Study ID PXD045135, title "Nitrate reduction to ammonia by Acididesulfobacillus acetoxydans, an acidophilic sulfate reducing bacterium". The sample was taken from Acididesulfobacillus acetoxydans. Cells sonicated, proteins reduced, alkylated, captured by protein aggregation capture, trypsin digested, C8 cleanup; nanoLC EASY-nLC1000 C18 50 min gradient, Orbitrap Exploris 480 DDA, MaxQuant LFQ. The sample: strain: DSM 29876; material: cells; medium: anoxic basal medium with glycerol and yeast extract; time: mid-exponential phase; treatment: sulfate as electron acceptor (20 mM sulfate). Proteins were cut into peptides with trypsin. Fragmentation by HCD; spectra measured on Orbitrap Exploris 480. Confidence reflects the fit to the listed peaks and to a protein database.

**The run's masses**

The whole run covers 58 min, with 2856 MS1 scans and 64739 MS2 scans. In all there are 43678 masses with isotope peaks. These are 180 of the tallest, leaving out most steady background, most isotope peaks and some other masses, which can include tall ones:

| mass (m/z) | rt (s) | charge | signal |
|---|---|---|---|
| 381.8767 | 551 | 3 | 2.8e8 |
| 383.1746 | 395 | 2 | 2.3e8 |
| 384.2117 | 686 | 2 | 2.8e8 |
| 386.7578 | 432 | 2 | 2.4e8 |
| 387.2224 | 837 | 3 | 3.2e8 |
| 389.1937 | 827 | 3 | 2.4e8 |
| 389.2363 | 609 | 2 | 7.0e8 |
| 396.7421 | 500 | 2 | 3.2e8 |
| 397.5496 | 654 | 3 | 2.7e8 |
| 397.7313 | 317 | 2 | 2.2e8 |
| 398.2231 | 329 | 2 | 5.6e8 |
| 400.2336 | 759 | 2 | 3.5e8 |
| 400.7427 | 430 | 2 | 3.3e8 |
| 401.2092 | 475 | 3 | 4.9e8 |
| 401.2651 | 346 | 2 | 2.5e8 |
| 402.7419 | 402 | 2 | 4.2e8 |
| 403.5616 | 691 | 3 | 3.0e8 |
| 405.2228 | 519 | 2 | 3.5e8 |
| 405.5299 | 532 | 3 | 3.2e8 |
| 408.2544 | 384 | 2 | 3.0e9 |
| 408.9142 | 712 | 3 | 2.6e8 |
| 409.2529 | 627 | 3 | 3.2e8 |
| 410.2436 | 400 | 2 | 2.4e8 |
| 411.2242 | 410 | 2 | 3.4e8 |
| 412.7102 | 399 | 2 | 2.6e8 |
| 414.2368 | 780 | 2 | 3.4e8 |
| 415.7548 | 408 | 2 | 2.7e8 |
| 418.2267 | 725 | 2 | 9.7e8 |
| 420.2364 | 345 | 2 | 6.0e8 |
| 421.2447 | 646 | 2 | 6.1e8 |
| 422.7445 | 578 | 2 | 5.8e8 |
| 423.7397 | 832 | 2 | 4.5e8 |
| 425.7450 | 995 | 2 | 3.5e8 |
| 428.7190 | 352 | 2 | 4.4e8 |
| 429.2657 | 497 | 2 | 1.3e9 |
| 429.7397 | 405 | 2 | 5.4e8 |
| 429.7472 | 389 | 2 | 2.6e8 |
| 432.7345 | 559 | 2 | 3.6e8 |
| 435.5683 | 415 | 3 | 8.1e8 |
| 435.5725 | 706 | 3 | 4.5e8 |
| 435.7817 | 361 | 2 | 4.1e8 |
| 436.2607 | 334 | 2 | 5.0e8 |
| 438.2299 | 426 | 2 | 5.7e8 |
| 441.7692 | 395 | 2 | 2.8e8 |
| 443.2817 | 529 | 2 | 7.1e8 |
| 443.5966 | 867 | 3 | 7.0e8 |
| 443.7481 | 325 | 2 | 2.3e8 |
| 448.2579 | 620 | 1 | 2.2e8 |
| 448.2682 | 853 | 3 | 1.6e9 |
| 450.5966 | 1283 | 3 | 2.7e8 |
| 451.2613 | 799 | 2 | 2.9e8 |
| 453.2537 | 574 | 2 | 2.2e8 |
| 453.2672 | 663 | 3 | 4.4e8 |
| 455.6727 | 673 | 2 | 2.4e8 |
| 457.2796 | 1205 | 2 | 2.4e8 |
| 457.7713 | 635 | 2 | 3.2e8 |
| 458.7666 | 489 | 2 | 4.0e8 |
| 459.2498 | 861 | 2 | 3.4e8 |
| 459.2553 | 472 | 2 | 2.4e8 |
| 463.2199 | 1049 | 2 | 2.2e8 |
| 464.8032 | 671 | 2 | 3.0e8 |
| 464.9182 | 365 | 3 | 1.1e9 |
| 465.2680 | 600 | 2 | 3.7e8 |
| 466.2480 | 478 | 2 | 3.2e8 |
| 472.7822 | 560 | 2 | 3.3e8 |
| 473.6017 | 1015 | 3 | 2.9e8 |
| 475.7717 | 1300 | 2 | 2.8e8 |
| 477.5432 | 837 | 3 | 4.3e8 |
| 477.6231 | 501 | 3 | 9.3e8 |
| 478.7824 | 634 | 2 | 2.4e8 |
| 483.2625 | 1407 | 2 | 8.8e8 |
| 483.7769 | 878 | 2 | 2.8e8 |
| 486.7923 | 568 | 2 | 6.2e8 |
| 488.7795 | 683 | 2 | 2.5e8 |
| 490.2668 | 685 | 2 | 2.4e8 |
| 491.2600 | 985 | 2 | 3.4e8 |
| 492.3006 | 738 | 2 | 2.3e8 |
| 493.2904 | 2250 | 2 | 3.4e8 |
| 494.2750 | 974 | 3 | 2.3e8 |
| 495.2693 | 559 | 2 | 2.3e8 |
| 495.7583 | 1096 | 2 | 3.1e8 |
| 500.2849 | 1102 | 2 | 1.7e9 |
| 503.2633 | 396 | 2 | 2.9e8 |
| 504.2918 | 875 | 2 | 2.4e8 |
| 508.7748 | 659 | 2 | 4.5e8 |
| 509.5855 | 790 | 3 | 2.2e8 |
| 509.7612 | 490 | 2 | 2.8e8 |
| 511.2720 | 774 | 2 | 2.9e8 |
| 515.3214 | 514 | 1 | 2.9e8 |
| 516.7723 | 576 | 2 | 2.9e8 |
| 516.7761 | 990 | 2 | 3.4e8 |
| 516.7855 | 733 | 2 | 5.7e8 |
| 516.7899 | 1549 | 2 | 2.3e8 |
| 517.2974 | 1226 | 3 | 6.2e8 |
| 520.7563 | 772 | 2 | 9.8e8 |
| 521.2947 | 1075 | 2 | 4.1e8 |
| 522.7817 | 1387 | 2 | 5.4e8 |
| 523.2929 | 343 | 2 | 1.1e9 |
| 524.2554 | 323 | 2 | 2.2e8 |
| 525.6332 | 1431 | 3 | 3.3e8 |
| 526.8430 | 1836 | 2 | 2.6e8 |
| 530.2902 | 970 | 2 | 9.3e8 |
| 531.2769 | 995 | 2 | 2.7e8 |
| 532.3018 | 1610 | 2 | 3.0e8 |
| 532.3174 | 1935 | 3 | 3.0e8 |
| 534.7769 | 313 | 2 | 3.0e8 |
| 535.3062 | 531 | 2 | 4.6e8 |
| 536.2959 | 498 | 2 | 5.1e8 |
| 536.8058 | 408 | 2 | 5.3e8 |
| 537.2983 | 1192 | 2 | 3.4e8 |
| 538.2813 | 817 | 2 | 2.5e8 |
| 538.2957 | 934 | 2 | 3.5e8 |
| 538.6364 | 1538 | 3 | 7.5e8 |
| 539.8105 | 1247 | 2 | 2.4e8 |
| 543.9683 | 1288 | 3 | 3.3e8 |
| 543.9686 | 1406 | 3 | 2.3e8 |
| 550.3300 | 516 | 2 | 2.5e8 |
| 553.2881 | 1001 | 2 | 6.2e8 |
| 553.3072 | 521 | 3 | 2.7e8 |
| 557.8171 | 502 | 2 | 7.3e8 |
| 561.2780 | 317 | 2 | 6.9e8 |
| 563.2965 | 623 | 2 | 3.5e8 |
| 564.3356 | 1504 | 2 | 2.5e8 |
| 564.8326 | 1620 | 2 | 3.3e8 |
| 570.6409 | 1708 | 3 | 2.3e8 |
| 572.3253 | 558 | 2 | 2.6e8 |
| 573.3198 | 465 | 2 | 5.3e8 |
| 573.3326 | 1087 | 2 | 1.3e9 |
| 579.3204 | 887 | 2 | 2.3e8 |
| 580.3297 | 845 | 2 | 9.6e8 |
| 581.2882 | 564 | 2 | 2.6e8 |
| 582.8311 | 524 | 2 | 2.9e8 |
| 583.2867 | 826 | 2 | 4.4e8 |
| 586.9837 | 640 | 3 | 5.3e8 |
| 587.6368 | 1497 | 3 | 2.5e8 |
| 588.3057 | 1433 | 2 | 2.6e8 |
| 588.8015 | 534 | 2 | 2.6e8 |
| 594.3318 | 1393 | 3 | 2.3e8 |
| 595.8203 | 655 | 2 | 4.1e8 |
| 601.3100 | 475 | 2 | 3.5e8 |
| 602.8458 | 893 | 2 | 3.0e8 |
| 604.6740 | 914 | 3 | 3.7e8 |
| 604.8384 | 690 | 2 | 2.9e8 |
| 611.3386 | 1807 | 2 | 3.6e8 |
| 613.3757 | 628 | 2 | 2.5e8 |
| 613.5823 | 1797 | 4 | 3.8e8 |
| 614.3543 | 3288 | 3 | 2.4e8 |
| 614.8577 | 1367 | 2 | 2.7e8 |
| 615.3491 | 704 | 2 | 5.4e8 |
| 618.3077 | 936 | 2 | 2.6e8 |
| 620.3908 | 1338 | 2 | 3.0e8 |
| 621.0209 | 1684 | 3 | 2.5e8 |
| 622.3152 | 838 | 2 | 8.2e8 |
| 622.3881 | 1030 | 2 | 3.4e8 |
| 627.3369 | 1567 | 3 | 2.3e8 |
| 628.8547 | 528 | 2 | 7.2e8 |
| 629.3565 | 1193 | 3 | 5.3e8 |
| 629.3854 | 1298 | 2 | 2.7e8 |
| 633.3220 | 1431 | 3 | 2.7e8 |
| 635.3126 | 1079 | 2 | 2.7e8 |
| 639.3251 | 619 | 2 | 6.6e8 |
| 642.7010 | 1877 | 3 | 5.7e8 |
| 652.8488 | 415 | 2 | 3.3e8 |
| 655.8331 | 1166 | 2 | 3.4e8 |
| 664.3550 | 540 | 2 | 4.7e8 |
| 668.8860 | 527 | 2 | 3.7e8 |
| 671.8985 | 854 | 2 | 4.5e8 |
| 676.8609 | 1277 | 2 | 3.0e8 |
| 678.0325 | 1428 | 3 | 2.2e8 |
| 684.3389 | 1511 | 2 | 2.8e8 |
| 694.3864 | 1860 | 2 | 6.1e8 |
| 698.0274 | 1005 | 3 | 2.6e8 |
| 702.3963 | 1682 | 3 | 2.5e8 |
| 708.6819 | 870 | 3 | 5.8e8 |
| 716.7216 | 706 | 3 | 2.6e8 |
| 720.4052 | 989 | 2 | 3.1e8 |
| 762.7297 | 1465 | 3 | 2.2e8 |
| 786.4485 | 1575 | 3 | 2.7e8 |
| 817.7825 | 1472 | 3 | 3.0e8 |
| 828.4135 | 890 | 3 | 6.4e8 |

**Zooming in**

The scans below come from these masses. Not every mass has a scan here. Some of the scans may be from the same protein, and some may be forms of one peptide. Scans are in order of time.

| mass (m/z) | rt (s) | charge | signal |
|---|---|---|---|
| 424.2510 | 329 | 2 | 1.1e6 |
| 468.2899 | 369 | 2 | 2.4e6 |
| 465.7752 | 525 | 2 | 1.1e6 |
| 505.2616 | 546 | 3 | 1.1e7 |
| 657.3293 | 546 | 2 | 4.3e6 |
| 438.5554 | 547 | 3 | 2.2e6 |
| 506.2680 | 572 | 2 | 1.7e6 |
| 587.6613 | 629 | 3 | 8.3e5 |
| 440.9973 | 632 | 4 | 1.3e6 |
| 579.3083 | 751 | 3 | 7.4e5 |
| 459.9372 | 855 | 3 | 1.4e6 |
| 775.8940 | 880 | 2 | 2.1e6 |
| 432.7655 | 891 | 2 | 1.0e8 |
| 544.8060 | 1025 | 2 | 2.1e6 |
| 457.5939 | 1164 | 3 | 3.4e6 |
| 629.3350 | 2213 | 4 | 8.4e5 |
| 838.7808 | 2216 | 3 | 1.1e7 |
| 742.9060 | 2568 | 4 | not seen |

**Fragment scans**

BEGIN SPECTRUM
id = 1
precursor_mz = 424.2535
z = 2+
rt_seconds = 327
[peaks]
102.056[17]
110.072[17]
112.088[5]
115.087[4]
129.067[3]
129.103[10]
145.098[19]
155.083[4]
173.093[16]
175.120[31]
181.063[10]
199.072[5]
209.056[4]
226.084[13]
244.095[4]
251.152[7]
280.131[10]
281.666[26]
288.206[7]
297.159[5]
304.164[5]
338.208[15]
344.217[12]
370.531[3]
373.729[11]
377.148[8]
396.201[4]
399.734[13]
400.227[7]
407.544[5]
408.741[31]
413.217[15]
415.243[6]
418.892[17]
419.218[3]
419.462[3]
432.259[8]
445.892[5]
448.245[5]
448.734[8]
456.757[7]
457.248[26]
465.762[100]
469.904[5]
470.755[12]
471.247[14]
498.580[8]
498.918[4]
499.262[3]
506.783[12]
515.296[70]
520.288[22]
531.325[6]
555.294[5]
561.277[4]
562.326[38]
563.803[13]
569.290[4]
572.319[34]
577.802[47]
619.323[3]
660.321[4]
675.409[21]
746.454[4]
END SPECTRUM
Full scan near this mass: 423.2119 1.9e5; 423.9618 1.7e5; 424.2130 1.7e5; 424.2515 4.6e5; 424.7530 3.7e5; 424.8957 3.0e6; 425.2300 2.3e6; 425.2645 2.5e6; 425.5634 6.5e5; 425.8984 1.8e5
Assigned peaks:
y_4+	562.326
y_1+	175.120
y_4++	281.666
y_5+	675.409
a_2+	145.098
immonium H	110.072
b_2+	173.093
y_5++	338.208
y_6++	373.729
y_2+	288.206
p-H2O++	415.243
immonium R-NH3	112.088
b_2-H2O+	155.083
y_6+	746.454
Peptide: TALHHIR 98%
From: RNA polymerase sigma factor (DEACI_2546, A0A8S0XC67)

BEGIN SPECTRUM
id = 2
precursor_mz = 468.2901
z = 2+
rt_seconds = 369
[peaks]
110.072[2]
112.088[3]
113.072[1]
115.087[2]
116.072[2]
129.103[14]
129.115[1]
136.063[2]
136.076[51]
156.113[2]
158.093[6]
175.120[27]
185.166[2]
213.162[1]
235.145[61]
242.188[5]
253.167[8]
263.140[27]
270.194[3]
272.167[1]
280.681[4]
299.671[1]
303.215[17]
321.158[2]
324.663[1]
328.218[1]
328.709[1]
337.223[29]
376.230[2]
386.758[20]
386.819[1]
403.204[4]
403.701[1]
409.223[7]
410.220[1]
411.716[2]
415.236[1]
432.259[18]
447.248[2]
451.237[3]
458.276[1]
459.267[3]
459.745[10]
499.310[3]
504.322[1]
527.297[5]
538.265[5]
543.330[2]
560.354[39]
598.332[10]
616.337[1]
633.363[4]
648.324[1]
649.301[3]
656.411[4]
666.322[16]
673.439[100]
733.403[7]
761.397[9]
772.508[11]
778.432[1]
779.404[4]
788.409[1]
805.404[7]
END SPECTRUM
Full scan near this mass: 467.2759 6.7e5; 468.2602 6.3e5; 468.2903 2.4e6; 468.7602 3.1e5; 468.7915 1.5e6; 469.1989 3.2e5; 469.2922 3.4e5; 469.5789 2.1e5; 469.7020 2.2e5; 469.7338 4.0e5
Assigned peaks:
y_5+	673.439
a_2+	235.145
immonium Y	136.076
y_4+	560.354
y_5++	337.223
y_1+	175.120
b_2+	263.140
y_6++	386.758
y_3+	432.259
y_2+	303.215
y_6+	772.508
y_1-NH3+	158.093
int(LK)	242.188
y_4++	280.681
b_5+	633.363
y_5-NH3+	656.411
immonium R-NH3	112.088
int(VL-CO)	185.166
y_4-NH3+	543.330
int(VL)	213.162
b_4+	504.322
y_3-NH3+	415.236
y_4-NH3++	272.167
immonium R	129.115
b_5-NH3+	616.337
y_5-H2O++	328.218
y_5-NH3++	328.709
Peptide: YVLKEKR 99%
From: 4Fe-4S ferredoxin-type, iron-sulphur binding domain protein (DEACI_4125, A0A8S0WIF5)
Probable co-eluting peptide: LRQEAYR, charge 2, m/z 468.26; its peaks: b_2+ 270.194, y_3+ 409.223, b_4+ 527.297, y_4+ 538.265, b_5+ 598.332, y_5+ 666.322, b_6+ 761.397

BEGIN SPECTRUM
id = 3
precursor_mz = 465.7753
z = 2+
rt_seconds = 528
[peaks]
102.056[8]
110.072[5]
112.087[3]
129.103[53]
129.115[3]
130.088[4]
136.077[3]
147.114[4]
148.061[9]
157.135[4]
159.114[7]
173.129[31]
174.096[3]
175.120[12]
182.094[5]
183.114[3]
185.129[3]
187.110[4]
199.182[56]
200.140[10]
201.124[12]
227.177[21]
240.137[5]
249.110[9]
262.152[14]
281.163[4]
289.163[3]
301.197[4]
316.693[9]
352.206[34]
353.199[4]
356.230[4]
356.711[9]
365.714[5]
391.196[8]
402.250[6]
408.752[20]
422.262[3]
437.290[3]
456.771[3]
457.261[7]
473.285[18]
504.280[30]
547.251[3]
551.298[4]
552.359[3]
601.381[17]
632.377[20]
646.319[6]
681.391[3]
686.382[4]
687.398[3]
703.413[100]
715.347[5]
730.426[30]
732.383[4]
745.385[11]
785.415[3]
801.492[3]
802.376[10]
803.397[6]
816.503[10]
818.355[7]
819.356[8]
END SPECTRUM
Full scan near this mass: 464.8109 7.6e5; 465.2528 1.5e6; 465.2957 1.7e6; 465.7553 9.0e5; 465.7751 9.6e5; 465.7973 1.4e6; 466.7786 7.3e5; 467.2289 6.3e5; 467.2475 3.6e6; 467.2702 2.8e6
Assigned peaks:
a_2+	173.129
y_6+	730.426
y_4+	473.285
y_5+	601.381
b_2+	201.124
y_1+	175.120
y_6-H2O++	356.711
immonium E	102.056
p-NH3++	457.261
y_3+	402.250
y_6++	365.714
y_5++	301.197
immonium R	129.115
y_7++	422.262
p-H2O++	456.771
b_2-H2O+	183.114
immonium R-NH3	112.087
y_2+	289.163
Peptide: SLEKALNR 99%
From: Uncharacterized protein (DEACI_0428, A0A8S0W6F5)
Probable co-eluting peptide: IIAKIESR, charge 2, m/z 465.30; its peaks: b_2+ 227.177, y_2+ 262.152, y_3+ 391.196, y_4+ 504.280, y_5+ 632.377, y_6+ 703.413, y_7+ 816.503

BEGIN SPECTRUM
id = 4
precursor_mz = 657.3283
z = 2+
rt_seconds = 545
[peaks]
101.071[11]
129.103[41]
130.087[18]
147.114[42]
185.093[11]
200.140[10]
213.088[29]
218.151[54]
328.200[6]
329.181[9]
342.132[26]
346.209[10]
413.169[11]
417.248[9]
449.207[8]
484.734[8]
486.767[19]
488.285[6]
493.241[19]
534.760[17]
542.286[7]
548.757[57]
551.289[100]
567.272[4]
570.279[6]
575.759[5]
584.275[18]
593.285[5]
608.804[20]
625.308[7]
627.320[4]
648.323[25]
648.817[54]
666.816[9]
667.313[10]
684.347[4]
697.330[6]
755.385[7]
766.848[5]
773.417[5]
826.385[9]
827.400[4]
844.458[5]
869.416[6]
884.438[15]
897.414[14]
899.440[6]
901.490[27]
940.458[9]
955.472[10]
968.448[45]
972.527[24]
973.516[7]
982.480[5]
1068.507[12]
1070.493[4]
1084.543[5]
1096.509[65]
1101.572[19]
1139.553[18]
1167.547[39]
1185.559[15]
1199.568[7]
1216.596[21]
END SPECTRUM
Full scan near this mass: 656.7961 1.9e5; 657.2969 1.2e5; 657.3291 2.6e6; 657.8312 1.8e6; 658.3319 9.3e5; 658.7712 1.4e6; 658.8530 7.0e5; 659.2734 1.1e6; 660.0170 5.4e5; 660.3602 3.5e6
Assigned peaks:
y_11++	551.289
b_11+	1096.509
b_11++	548.757
p-NH3++	648.817
y_2+	218.151
b_10+	968.448
y_1+	147.114
y_1-H2O+	129.103
b_12+	1167.547
b_2+	213.088
y_9+	901.490
b_3+	342.132
p-H2O++	648.323
y_10+	972.527
y_12+	1216.596
y_12++	608.804
y_11+	1101.572
y_10++	486.767
a_12+	1139.553
b_12++	584.275
y_1-NH3+	130.087
b_9+	897.414
a_11+	1068.507
b_4+	413.169
a_2+	185.093
immonium Q	101.071
y_3+	346.209
y_2-H2O+	200.140
y_3-NH3+	329.181
y_4+	417.248
a_10+	940.458
b_9++	449.207
y_12-NH3+	1199.568
y_11-H2O++	542.286
y_5+	488.285
y_3-H2O+	328.200
a_9+	869.416
b_7+	697.330
y_11-NH3+	1084.543
b_12-NH3++	575.759
Peptide: PDEAGAREAAQAK 99%
From: Lysine--tRNA ligase (lysS, A0A8S0W1U6)

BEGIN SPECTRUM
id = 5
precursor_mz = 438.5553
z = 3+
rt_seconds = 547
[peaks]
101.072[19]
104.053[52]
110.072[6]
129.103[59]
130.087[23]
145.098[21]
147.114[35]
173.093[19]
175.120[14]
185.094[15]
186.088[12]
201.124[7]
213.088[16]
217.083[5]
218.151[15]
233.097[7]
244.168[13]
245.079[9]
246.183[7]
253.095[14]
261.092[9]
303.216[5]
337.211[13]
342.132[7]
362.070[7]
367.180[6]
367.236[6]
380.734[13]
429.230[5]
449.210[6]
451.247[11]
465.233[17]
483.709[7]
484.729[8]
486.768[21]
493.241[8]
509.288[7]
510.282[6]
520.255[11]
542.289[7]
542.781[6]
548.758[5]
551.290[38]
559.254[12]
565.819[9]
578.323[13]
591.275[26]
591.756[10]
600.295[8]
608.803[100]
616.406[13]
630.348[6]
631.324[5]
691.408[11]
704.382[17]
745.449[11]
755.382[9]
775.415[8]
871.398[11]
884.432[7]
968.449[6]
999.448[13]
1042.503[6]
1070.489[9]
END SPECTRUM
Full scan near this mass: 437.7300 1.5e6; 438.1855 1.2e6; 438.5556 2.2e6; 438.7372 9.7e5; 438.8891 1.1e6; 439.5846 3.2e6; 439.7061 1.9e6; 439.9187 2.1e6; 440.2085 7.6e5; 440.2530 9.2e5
Same neutral mass as scan 4, at another charge and at about the same time. Recurring here: that scan's b_9++, b_10+, b_11++, y_1+, y_2+, y_10++, y_11++ and y_12++.
Assigned peaks:
y_12++	608.803
y_1-H2O+	129.103
y_11++	551.290
y_1+	147.114
y_1-NH3+	130.087
y_10++	486.768
immonium Q	101.072
b_2+	213.088
y_2+	218.151
a_2+	185.094
y_9++	451.247
b_10++	484.729
b_3+	342.132
y_2-NH3+	201.124
y_11-H2O++	542.289
b_9++	449.210
y_11-NH3++	542.781
b_10+	968.449
b_11++	548.758
Peptide: PDEAGAREAAQAK 99%
From: Lysine--tRNA ligase (lysS, A0A8S0W1U6)

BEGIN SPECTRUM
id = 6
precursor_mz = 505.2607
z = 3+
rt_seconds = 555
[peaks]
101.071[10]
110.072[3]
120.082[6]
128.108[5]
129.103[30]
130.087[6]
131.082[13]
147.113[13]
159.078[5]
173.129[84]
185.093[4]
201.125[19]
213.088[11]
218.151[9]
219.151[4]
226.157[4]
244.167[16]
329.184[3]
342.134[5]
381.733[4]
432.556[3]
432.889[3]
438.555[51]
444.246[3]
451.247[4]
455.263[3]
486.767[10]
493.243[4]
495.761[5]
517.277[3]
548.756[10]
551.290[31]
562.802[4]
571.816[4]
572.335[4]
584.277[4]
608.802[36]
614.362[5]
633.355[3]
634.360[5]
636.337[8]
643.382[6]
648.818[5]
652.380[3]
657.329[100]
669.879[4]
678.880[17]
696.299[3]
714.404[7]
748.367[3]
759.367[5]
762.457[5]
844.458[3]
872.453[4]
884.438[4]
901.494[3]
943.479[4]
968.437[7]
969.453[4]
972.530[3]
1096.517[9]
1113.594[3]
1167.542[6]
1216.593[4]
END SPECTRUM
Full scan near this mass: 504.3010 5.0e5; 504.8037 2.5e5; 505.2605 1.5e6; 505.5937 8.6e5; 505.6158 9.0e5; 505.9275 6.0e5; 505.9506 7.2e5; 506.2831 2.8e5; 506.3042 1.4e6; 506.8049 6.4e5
Against scan 5, this peptide measures about 200.12 Da heavier. The two peak together, so the shorter may have broken off the longer in the ion source. Shared peaks include that scan's y_1+, y_2+, y_9++, y_10++, y_11++ and y_12++. Moved by the same mass, divided by the ion's charge: scan 5's b_11++ to 648.818 (b_13++ here).
Assigned peaks:
y_13++	657.329
a_2+	173.129
y_13+++	438.555
y_12++	608.802
y_11++	551.290
y_1-H2O+	129.103
b_2+	201.125
y_1+	147.113
int(PD)	213.088
y_10++	486.767
immonium Q	101.071
y_2+	218.151
y_1-NH3+	130.087
b_13++	648.818
int(PDE)	342.134
y_12+	1216.593
y_9++	451.247
int(PD-CO)	185.093
y_9+	901.494
y_10+	972.530
y_3-NH3+	329.184
y_8+	844.458
Peptide: TVPDEAGAREAAQAK 99%
From: Lysine--tRNA ligase (lysS, A0A8S0W1U6)
Probable co-eluting peptide: SAEVRESIAKAEPK, charge 3, m/z 505.62; its peaks: b_2+ 159.078, y_2+ 244.167, y_4+ 444.246, y_6+ 643.382, b_7+ 759.367, b_8+ 872.453

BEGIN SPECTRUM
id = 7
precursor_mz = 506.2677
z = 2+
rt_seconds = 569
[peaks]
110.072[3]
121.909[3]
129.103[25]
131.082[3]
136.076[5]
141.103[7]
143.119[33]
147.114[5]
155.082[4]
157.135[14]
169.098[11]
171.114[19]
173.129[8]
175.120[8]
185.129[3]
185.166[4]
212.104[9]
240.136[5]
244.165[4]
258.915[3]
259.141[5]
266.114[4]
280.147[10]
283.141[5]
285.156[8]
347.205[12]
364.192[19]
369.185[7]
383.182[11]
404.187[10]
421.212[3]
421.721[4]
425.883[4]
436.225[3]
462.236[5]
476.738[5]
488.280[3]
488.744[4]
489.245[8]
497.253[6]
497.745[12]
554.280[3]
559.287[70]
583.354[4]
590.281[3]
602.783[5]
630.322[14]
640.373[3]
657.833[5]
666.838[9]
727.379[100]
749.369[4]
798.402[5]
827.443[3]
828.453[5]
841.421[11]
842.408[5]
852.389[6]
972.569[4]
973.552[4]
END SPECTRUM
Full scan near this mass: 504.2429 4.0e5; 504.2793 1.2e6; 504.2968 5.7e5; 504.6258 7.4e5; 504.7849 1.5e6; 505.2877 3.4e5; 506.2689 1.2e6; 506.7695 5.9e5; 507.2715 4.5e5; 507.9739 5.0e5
Assigned peaks:
y_7+	727.379
y_5+	559.287
a_2+	143.119
b_2+	171.114
y_7++	364.192
y_6+	630.322
y_3+	347.205
y_8+	841.421
int(PA)	169.098
y_5++	280.147
int(NP)	212.104
y_1+	175.120
b_3+	285.156
int(PA-CO)	141.103
y_2-NH3+	259.141
y_4+	462.236
int(NPA)	283.141
y_8++	421.212
b_5-NH3+	436.225
Peptide: GLNPAPDATR 99%
From: Lysine--tRNA ligase (lysS, A0A8S0W1U6)

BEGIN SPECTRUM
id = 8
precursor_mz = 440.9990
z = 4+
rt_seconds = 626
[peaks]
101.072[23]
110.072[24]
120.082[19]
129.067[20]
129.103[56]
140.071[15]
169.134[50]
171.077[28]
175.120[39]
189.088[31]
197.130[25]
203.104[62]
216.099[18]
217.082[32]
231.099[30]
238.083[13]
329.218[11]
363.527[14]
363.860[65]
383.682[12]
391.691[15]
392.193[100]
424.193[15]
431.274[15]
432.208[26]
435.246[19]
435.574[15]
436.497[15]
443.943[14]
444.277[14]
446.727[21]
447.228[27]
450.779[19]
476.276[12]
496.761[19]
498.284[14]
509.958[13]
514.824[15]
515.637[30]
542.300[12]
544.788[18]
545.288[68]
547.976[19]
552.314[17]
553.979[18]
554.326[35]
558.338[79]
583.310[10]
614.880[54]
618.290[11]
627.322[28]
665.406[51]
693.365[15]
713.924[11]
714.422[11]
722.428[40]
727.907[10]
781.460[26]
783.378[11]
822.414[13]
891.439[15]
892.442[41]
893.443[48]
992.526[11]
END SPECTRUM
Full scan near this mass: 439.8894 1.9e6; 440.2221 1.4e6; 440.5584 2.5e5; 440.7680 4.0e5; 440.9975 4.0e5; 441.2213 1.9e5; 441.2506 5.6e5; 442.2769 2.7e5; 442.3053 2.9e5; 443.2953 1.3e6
Assigned peaks:
y_9++	558.338
y_10++	614.880
y_11++	665.406
y_12++	722.428
y_1+	175.120
b_2+	217.082
a_2+	189.088
y_13+++	515.637
immonium Q	101.072
y_7++	450.779
y_14+++	553.979
p-H2O++++	436.497
y_8++	514.824
y_11+++ isotope	444.277
y_11+++	443.943
y_12-NH3++ isotope	714.422
int(LSK)	329.218
y_12-NH3++	713.924
Peptide: TDTNTLSKIQEKARR 99%
From: 4Fe-4S ferredoxin-type, iron-sulphur binding domain protein (DEACI_4125, A0A8S0WIF5)

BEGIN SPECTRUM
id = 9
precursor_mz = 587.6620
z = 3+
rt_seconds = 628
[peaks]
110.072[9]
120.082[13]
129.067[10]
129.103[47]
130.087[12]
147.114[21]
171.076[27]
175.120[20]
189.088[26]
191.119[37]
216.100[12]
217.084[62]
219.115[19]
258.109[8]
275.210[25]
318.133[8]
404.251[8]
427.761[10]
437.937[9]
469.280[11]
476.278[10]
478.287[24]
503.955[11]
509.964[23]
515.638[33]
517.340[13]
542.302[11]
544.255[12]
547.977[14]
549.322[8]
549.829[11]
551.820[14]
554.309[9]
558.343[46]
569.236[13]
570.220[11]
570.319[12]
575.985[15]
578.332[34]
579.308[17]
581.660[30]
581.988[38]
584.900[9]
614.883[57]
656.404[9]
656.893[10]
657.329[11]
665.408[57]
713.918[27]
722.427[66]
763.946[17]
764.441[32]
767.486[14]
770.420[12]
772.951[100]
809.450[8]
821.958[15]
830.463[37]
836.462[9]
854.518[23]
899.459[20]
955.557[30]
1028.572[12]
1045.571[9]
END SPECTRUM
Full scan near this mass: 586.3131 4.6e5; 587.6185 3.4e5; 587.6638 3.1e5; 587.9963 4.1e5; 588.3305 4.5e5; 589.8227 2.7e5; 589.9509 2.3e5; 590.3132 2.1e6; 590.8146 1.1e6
Same neutral mass as scan 8, at another charge and at about the same time. Recurring here: scan 8's b_2+, y_1+, y_9++, y_10++, y_11++, y_12++ and y_13+++.
Assigned peaks:
y_13++	772.951
y_12++	722.427
b_2+	217.084
y_10++	614.883
y_11++	665.408
y_9++	558.343
p-NH3+++	581.988
y_14++	830.463
y_13+++	515.638
y_13-NH3++	764.441
p-H2O+++	581.660
y_12-NH3++	713.918
a_2+	189.088
y_1+	175.120
y_13-H2O++	763.946
y_14-NH3++	821.958
int(TN)	216.100
y_9-NH3++	549.829
y_11-NH3++	656.893
y_11-H2O++	656.404
b_3+	318.133
int(QE)	258.109
Peptide: TDTNTLSKIQEKARR 99%
From: 4Fe-4S ferredoxin-type, iron-sulphur binding domain protein (DEACI_4125, A0A8S0WIF5)

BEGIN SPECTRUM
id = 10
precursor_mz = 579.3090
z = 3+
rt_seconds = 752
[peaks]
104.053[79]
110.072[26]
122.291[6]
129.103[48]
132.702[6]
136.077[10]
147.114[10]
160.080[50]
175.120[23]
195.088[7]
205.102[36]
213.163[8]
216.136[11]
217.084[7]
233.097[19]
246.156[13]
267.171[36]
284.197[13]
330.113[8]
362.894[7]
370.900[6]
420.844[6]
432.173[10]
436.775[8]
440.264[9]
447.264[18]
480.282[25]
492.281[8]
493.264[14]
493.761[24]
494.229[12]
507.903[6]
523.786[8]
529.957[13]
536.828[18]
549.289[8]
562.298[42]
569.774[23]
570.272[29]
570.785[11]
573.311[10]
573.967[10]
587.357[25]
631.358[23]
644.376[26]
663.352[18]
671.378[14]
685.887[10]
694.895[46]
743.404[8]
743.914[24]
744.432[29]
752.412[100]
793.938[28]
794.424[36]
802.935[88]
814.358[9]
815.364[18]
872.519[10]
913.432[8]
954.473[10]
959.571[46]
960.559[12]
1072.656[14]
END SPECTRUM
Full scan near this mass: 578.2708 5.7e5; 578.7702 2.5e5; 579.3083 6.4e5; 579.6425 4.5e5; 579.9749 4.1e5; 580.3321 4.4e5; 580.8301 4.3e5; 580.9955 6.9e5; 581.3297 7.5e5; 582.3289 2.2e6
Assigned peaks:
y_13++	752.412
y_14++	802.935
immonium M	104.053
y_8+	959.571
y_12++	694.895
a_2+	205.102
y_14-NH3++	794.424
y_6+	744.432
y_14-H2O++	793.938
y_11++	644.376
y_10++	587.357
y_8++	480.282
y_1+	175.120
y_5+	631.358
b_2+	233.097
y_9++	536.828
y_9+	1072.656
y_2+	246.156
int(SK)	216.136
y_7+	872.519
y_12-H2O++	685.887
p-H2O+++	573.311
int(TDTN)	432.173
y_13-H2O++	743.404
b_3-H2O+	330.113
y_7++	436.775
int(TD)	217.084
Peptide: MTDTNTLSKIQEKAR 99%
From: 4Fe-4S ferredoxin-type, iron-sulphur binding domain protein (DEACI_4125, A0A8S0WIF5)

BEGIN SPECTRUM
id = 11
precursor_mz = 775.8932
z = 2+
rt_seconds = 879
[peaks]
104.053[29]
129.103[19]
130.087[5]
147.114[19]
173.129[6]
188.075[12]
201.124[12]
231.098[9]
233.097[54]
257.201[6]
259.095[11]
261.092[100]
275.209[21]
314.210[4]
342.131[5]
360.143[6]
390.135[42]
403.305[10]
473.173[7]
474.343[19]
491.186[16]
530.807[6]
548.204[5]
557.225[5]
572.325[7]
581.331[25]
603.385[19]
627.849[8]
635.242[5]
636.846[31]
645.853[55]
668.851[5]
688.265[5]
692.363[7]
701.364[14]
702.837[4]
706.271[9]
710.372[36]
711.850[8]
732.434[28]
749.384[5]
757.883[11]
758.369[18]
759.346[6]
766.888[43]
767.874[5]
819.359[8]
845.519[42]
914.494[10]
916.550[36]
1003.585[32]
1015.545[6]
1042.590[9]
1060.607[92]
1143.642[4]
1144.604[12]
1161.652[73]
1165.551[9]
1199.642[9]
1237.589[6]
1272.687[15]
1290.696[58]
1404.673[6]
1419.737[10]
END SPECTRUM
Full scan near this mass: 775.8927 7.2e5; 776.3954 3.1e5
Assigned peaks:
y_9+	1060.607
y_10+	1161.652
p-H2O++	766.888
y_7+	845.519
b_3+	390.135
immonium M	104.053
y_6+	732.434
y_10++	581.331
y_1-H2O+	129.103
y_1+	147.114
b_4+	491.186
int(LS)	201.124
y_9-H2O+	1042.590
b_6+	706.271
b_7+	819.359
y_10-H2O++	572.325
b_4-H2O+	473.173
y_9++	530.807
int(LS-CO)	173.129
b_12+	1404.673
b_6-H2O+	688.265
y_1-NH3+	130.087
b_12++	702.837
y_10-H2O+	1143.642
Peptide: [Acetyl]-MTDTNTLSKIQEK 90%
From: 4Fe-4S ferredoxin-type, iron-sulphur binding domain protein (DEACI_4125, A0A8S0WIF5)

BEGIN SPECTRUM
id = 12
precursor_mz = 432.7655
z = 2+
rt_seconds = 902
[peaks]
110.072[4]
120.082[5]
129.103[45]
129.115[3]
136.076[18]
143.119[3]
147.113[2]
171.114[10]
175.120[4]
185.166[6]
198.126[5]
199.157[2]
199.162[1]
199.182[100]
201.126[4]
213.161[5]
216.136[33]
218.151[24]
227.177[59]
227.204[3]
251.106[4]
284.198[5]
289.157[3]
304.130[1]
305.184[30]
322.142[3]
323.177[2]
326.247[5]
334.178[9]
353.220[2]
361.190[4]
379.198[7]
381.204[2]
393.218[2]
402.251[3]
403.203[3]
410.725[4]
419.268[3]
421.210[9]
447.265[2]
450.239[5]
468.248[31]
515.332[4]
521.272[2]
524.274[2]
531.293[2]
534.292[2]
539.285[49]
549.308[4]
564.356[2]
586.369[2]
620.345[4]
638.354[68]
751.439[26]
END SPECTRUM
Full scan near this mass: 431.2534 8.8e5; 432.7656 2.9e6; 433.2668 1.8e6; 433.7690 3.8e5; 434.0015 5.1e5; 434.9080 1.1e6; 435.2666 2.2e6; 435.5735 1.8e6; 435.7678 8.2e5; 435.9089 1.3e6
Assigned peaks:
a_2+	199.182
y_6+	638.354
b_2+	227.177
y_5+	539.285
int(SK)	216.136
y_4+	468.248
y_3+	305.184
y_7+	751.439
y_2+	218.151
immonium Y	136.076
int(VA)	171.114
int(VAY)	334.178
int(VAYS)	421.210
int(YSK)	379.198
int(LV-CO)	185.166
int(LV)	213.161
int(LVA)	284.198
b_3+	326.247
y_4-H2O+	450.239
int(SK-H2O)	198.126
y_6-H2O+	620.345
int(YSK-H2O)	361.190
int(YS)	251.106
y_2-NH3+	201.126
int(VA-CO)	143.119
int(AYS)	322.142
y_5-H2O+	521.272
int(LVAY)	447.265
int(AYS-H2O)	304.130
Peptide: ILVAYSKA 99%
From: Uncharacterized protein (DEACI_0428, A0A8S0W6F5)

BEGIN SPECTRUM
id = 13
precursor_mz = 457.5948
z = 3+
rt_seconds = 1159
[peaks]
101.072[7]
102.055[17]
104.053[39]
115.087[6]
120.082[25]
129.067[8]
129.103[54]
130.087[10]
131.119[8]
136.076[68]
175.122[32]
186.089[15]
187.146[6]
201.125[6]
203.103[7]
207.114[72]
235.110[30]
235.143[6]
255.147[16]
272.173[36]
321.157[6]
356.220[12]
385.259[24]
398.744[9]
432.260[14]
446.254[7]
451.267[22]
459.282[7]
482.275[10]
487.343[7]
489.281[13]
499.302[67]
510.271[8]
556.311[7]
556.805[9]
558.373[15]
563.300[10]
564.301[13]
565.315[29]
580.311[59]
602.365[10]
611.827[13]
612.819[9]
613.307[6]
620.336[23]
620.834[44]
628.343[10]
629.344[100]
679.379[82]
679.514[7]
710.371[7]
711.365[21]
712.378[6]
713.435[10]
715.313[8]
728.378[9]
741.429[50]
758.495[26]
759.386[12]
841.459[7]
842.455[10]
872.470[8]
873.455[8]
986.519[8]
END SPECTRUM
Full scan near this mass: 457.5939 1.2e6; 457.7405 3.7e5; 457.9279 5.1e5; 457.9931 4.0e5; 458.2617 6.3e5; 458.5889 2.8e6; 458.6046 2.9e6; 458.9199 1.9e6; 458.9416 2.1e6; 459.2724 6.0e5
Assigned peaks:
y_10++	629.344
y_4+	499.302
b_6+	741.429
y_10-NH3++	620.834
immonium M	104.053
y_2+	272.173
y_1+	175.122
y_9++	565.315
y_3+	385.259
y_10-H2O++	620.336
immonium E	102.055
y_2-NH3+	255.147
y_6+	759.386
y_4-NH3+	482.275
a_6+	713.435
y_9-NH3++	556.805
b_7+	872.470
b_8+	986.519
y_9-H2O++	556.311
immonium Q	101.072
Peptide: IQRLTEMNLPR 99%
From: RNA polymerase sigma factor (DEACI_2546, A0A8S0XC67)

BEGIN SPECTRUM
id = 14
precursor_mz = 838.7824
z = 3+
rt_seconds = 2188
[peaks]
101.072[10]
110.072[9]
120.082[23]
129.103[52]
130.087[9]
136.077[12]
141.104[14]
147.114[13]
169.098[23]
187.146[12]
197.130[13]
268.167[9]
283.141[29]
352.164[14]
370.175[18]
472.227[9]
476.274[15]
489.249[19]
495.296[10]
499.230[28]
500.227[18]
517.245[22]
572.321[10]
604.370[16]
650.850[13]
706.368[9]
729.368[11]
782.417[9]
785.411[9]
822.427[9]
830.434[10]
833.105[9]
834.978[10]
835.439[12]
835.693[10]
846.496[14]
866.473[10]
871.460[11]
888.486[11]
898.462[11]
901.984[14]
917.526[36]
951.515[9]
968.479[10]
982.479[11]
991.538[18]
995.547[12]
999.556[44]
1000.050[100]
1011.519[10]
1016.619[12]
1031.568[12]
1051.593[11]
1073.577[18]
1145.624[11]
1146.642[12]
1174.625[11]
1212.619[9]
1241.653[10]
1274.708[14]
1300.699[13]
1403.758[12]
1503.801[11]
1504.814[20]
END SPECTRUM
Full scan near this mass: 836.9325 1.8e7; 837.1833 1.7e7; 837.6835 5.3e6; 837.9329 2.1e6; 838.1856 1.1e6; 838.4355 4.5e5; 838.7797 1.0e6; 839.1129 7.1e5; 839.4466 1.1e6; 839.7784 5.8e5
Assigned peaks:
y_18++ isotope	1000.050
y_1-H2O+	129.103
y_18++	999.556
y_8+	917.526
b_3+	283.141
b_5-H2O+	499.230
b_2+	169.098
immonium F	120.082
b_5+	517.245
a_5+	489.249
b_4+	370.175
y_5+	604.370
y_4+	476.274
b_4-H2O+	352.164
y_7+	846.496
a_2+	141.104
y_1+	147.114
y_9+	1016.619
b_9+	898.462
y_13+	1503.801
int(PVANL)	495.296
b_10+	1011.519
immonium Q	101.072
p-NH3+++	833.105
y_1-NH3+	130.087
int(PVA)	268.167
Peptide: PANSFPVANLTEQEVAEIKSLEK 99%
From: Uncharacterized protein (DEACI_0428, A0A8S0W6F5)

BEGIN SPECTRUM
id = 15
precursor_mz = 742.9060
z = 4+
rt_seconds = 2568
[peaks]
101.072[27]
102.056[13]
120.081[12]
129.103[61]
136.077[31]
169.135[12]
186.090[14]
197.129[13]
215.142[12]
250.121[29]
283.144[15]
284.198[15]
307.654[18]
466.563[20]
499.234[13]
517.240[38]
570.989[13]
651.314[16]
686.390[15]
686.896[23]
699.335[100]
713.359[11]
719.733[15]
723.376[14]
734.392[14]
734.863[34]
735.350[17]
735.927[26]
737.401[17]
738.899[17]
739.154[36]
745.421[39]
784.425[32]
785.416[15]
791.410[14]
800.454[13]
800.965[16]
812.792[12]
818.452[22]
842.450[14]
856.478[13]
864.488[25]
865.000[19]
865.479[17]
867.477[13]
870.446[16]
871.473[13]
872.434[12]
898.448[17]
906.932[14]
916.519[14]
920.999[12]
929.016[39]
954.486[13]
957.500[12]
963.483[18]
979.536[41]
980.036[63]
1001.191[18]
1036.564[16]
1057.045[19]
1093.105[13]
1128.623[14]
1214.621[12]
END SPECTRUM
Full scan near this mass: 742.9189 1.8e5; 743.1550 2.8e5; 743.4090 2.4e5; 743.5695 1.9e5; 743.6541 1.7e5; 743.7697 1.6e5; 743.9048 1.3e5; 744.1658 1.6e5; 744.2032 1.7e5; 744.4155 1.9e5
Against scan 14, the neutral mass is about 454.27 Da heavier. The peaks in common include scan 14's b_3+, b_5+ and b_9+.
Assigned peaks:
y_17++ isotope	980.036
y_17++	979.536
y_16++	929.016
b_5+	517.240
immonium Q	101.072
y_13++	735.927
y_15++	864.488
y_12++ isotope	686.896
b_9+	898.448
a_9+	870.446
b_3+	283.144
y_12++	686.390
y_20++	1128.623
y_19++	1093.105
immonium E	102.056
y_14++	800.454
b_5-H2O+	499.234
immonium F	120.081
b_7+	713.359
Peptide: PANSFPVANLTEQEVAEIKSLEKALNR 90%
From: Uncharacterized protein (DEACI_0428, A0A8S0W6F5)

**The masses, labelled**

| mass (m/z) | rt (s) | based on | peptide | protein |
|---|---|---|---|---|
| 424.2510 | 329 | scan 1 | TALHHIR | RNA polymerase sigma factor (A0A8S0XC67) |
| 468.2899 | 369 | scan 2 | YVLKEKR | 4Fe-4S ferredoxin-type, iron-sulphur binding domain protein (A0A8S0WIF5) |
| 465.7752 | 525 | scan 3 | SLEKALNR | Uncharacterized protein (A0A8S0W6F5) |
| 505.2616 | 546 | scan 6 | TVPDEAGAREAAQAK | lysS |
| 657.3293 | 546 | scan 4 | PDEAGAREAAQAK | lysS |
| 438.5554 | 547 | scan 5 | PDEAGAREAAQAK | lysS |
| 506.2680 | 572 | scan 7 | GLNPAPDATR | lysS |
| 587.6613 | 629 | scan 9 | TDTNTLSKIQEKARR | 4Fe-4S ferredoxin-type, iron-sulphur binding domain protein (A0A8S0WIF5) |
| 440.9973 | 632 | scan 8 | TDTNTLSKIQEKARR | 4Fe-4S ferredoxin-type, iron-sulphur binding domain protein (A0A8S0WIF5) |
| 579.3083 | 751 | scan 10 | MTDTNTLSKIQEKAR | 4Fe-4S ferredoxin-type, iron-sulphur binding domain protein (A0A8S0WIF5) |
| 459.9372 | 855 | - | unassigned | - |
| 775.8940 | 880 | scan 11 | [Acetyl]-MTDTNTLSKIQEK | 4Fe-4S ferredoxin-type, iron-sulphur binding domain protein (A0A8S0WIF5) |
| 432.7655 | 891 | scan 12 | ILVAYSKA | Uncharacterized protein (A0A8S0W6F5) |
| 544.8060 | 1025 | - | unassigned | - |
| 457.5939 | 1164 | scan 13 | IQRLTEMNLPR | RNA polymerase sigma factor (A0A8S0XC67) |
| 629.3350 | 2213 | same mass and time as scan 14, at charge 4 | PANSFPVANLTEQEVAEIKSLEK | Uncharacterized protein (A0A8S0W6F5) |
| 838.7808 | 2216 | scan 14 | PANSFPVANLTEQEVAEIKSLEK | Uncharacterized protein (A0A8S0W6F5) |
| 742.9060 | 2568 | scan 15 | PANSFPVANLTEQEVAEIKSLEKALNR | Uncharacterized protein (A0A8S0W6F5) |

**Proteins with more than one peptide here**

- Scans 1 and 13: 2 peptides of RNA polymerase sigma factor (DEACI_2546, A0A8S0XC67). These scans cover residues 2-12 and 245-251 of its 262 residues.
- Scans 2, 8, 9, 10 and 11: 4 peptides of 4Fe-4S ferredoxin-type, iron-sulphur binding domain protein (DEACI_4125, A0A8S0WIF5). These scans cover residues 1-16 and 65-71 of its 285 residues.
- Scans 3, 12, 14 and 15: 4 peptides of Uncharacterized protein (DEACI_0428, A0A8S0W6F5). These scans cover residues 2-28 and 36-43 of its 43 residues.
- Scans 4, 5, 6 and 7: 3 peptides of Lysine--tRNA ligase (lysS, A0A8S0W1U6). These scans cover residues 325-349 of its 492 residues.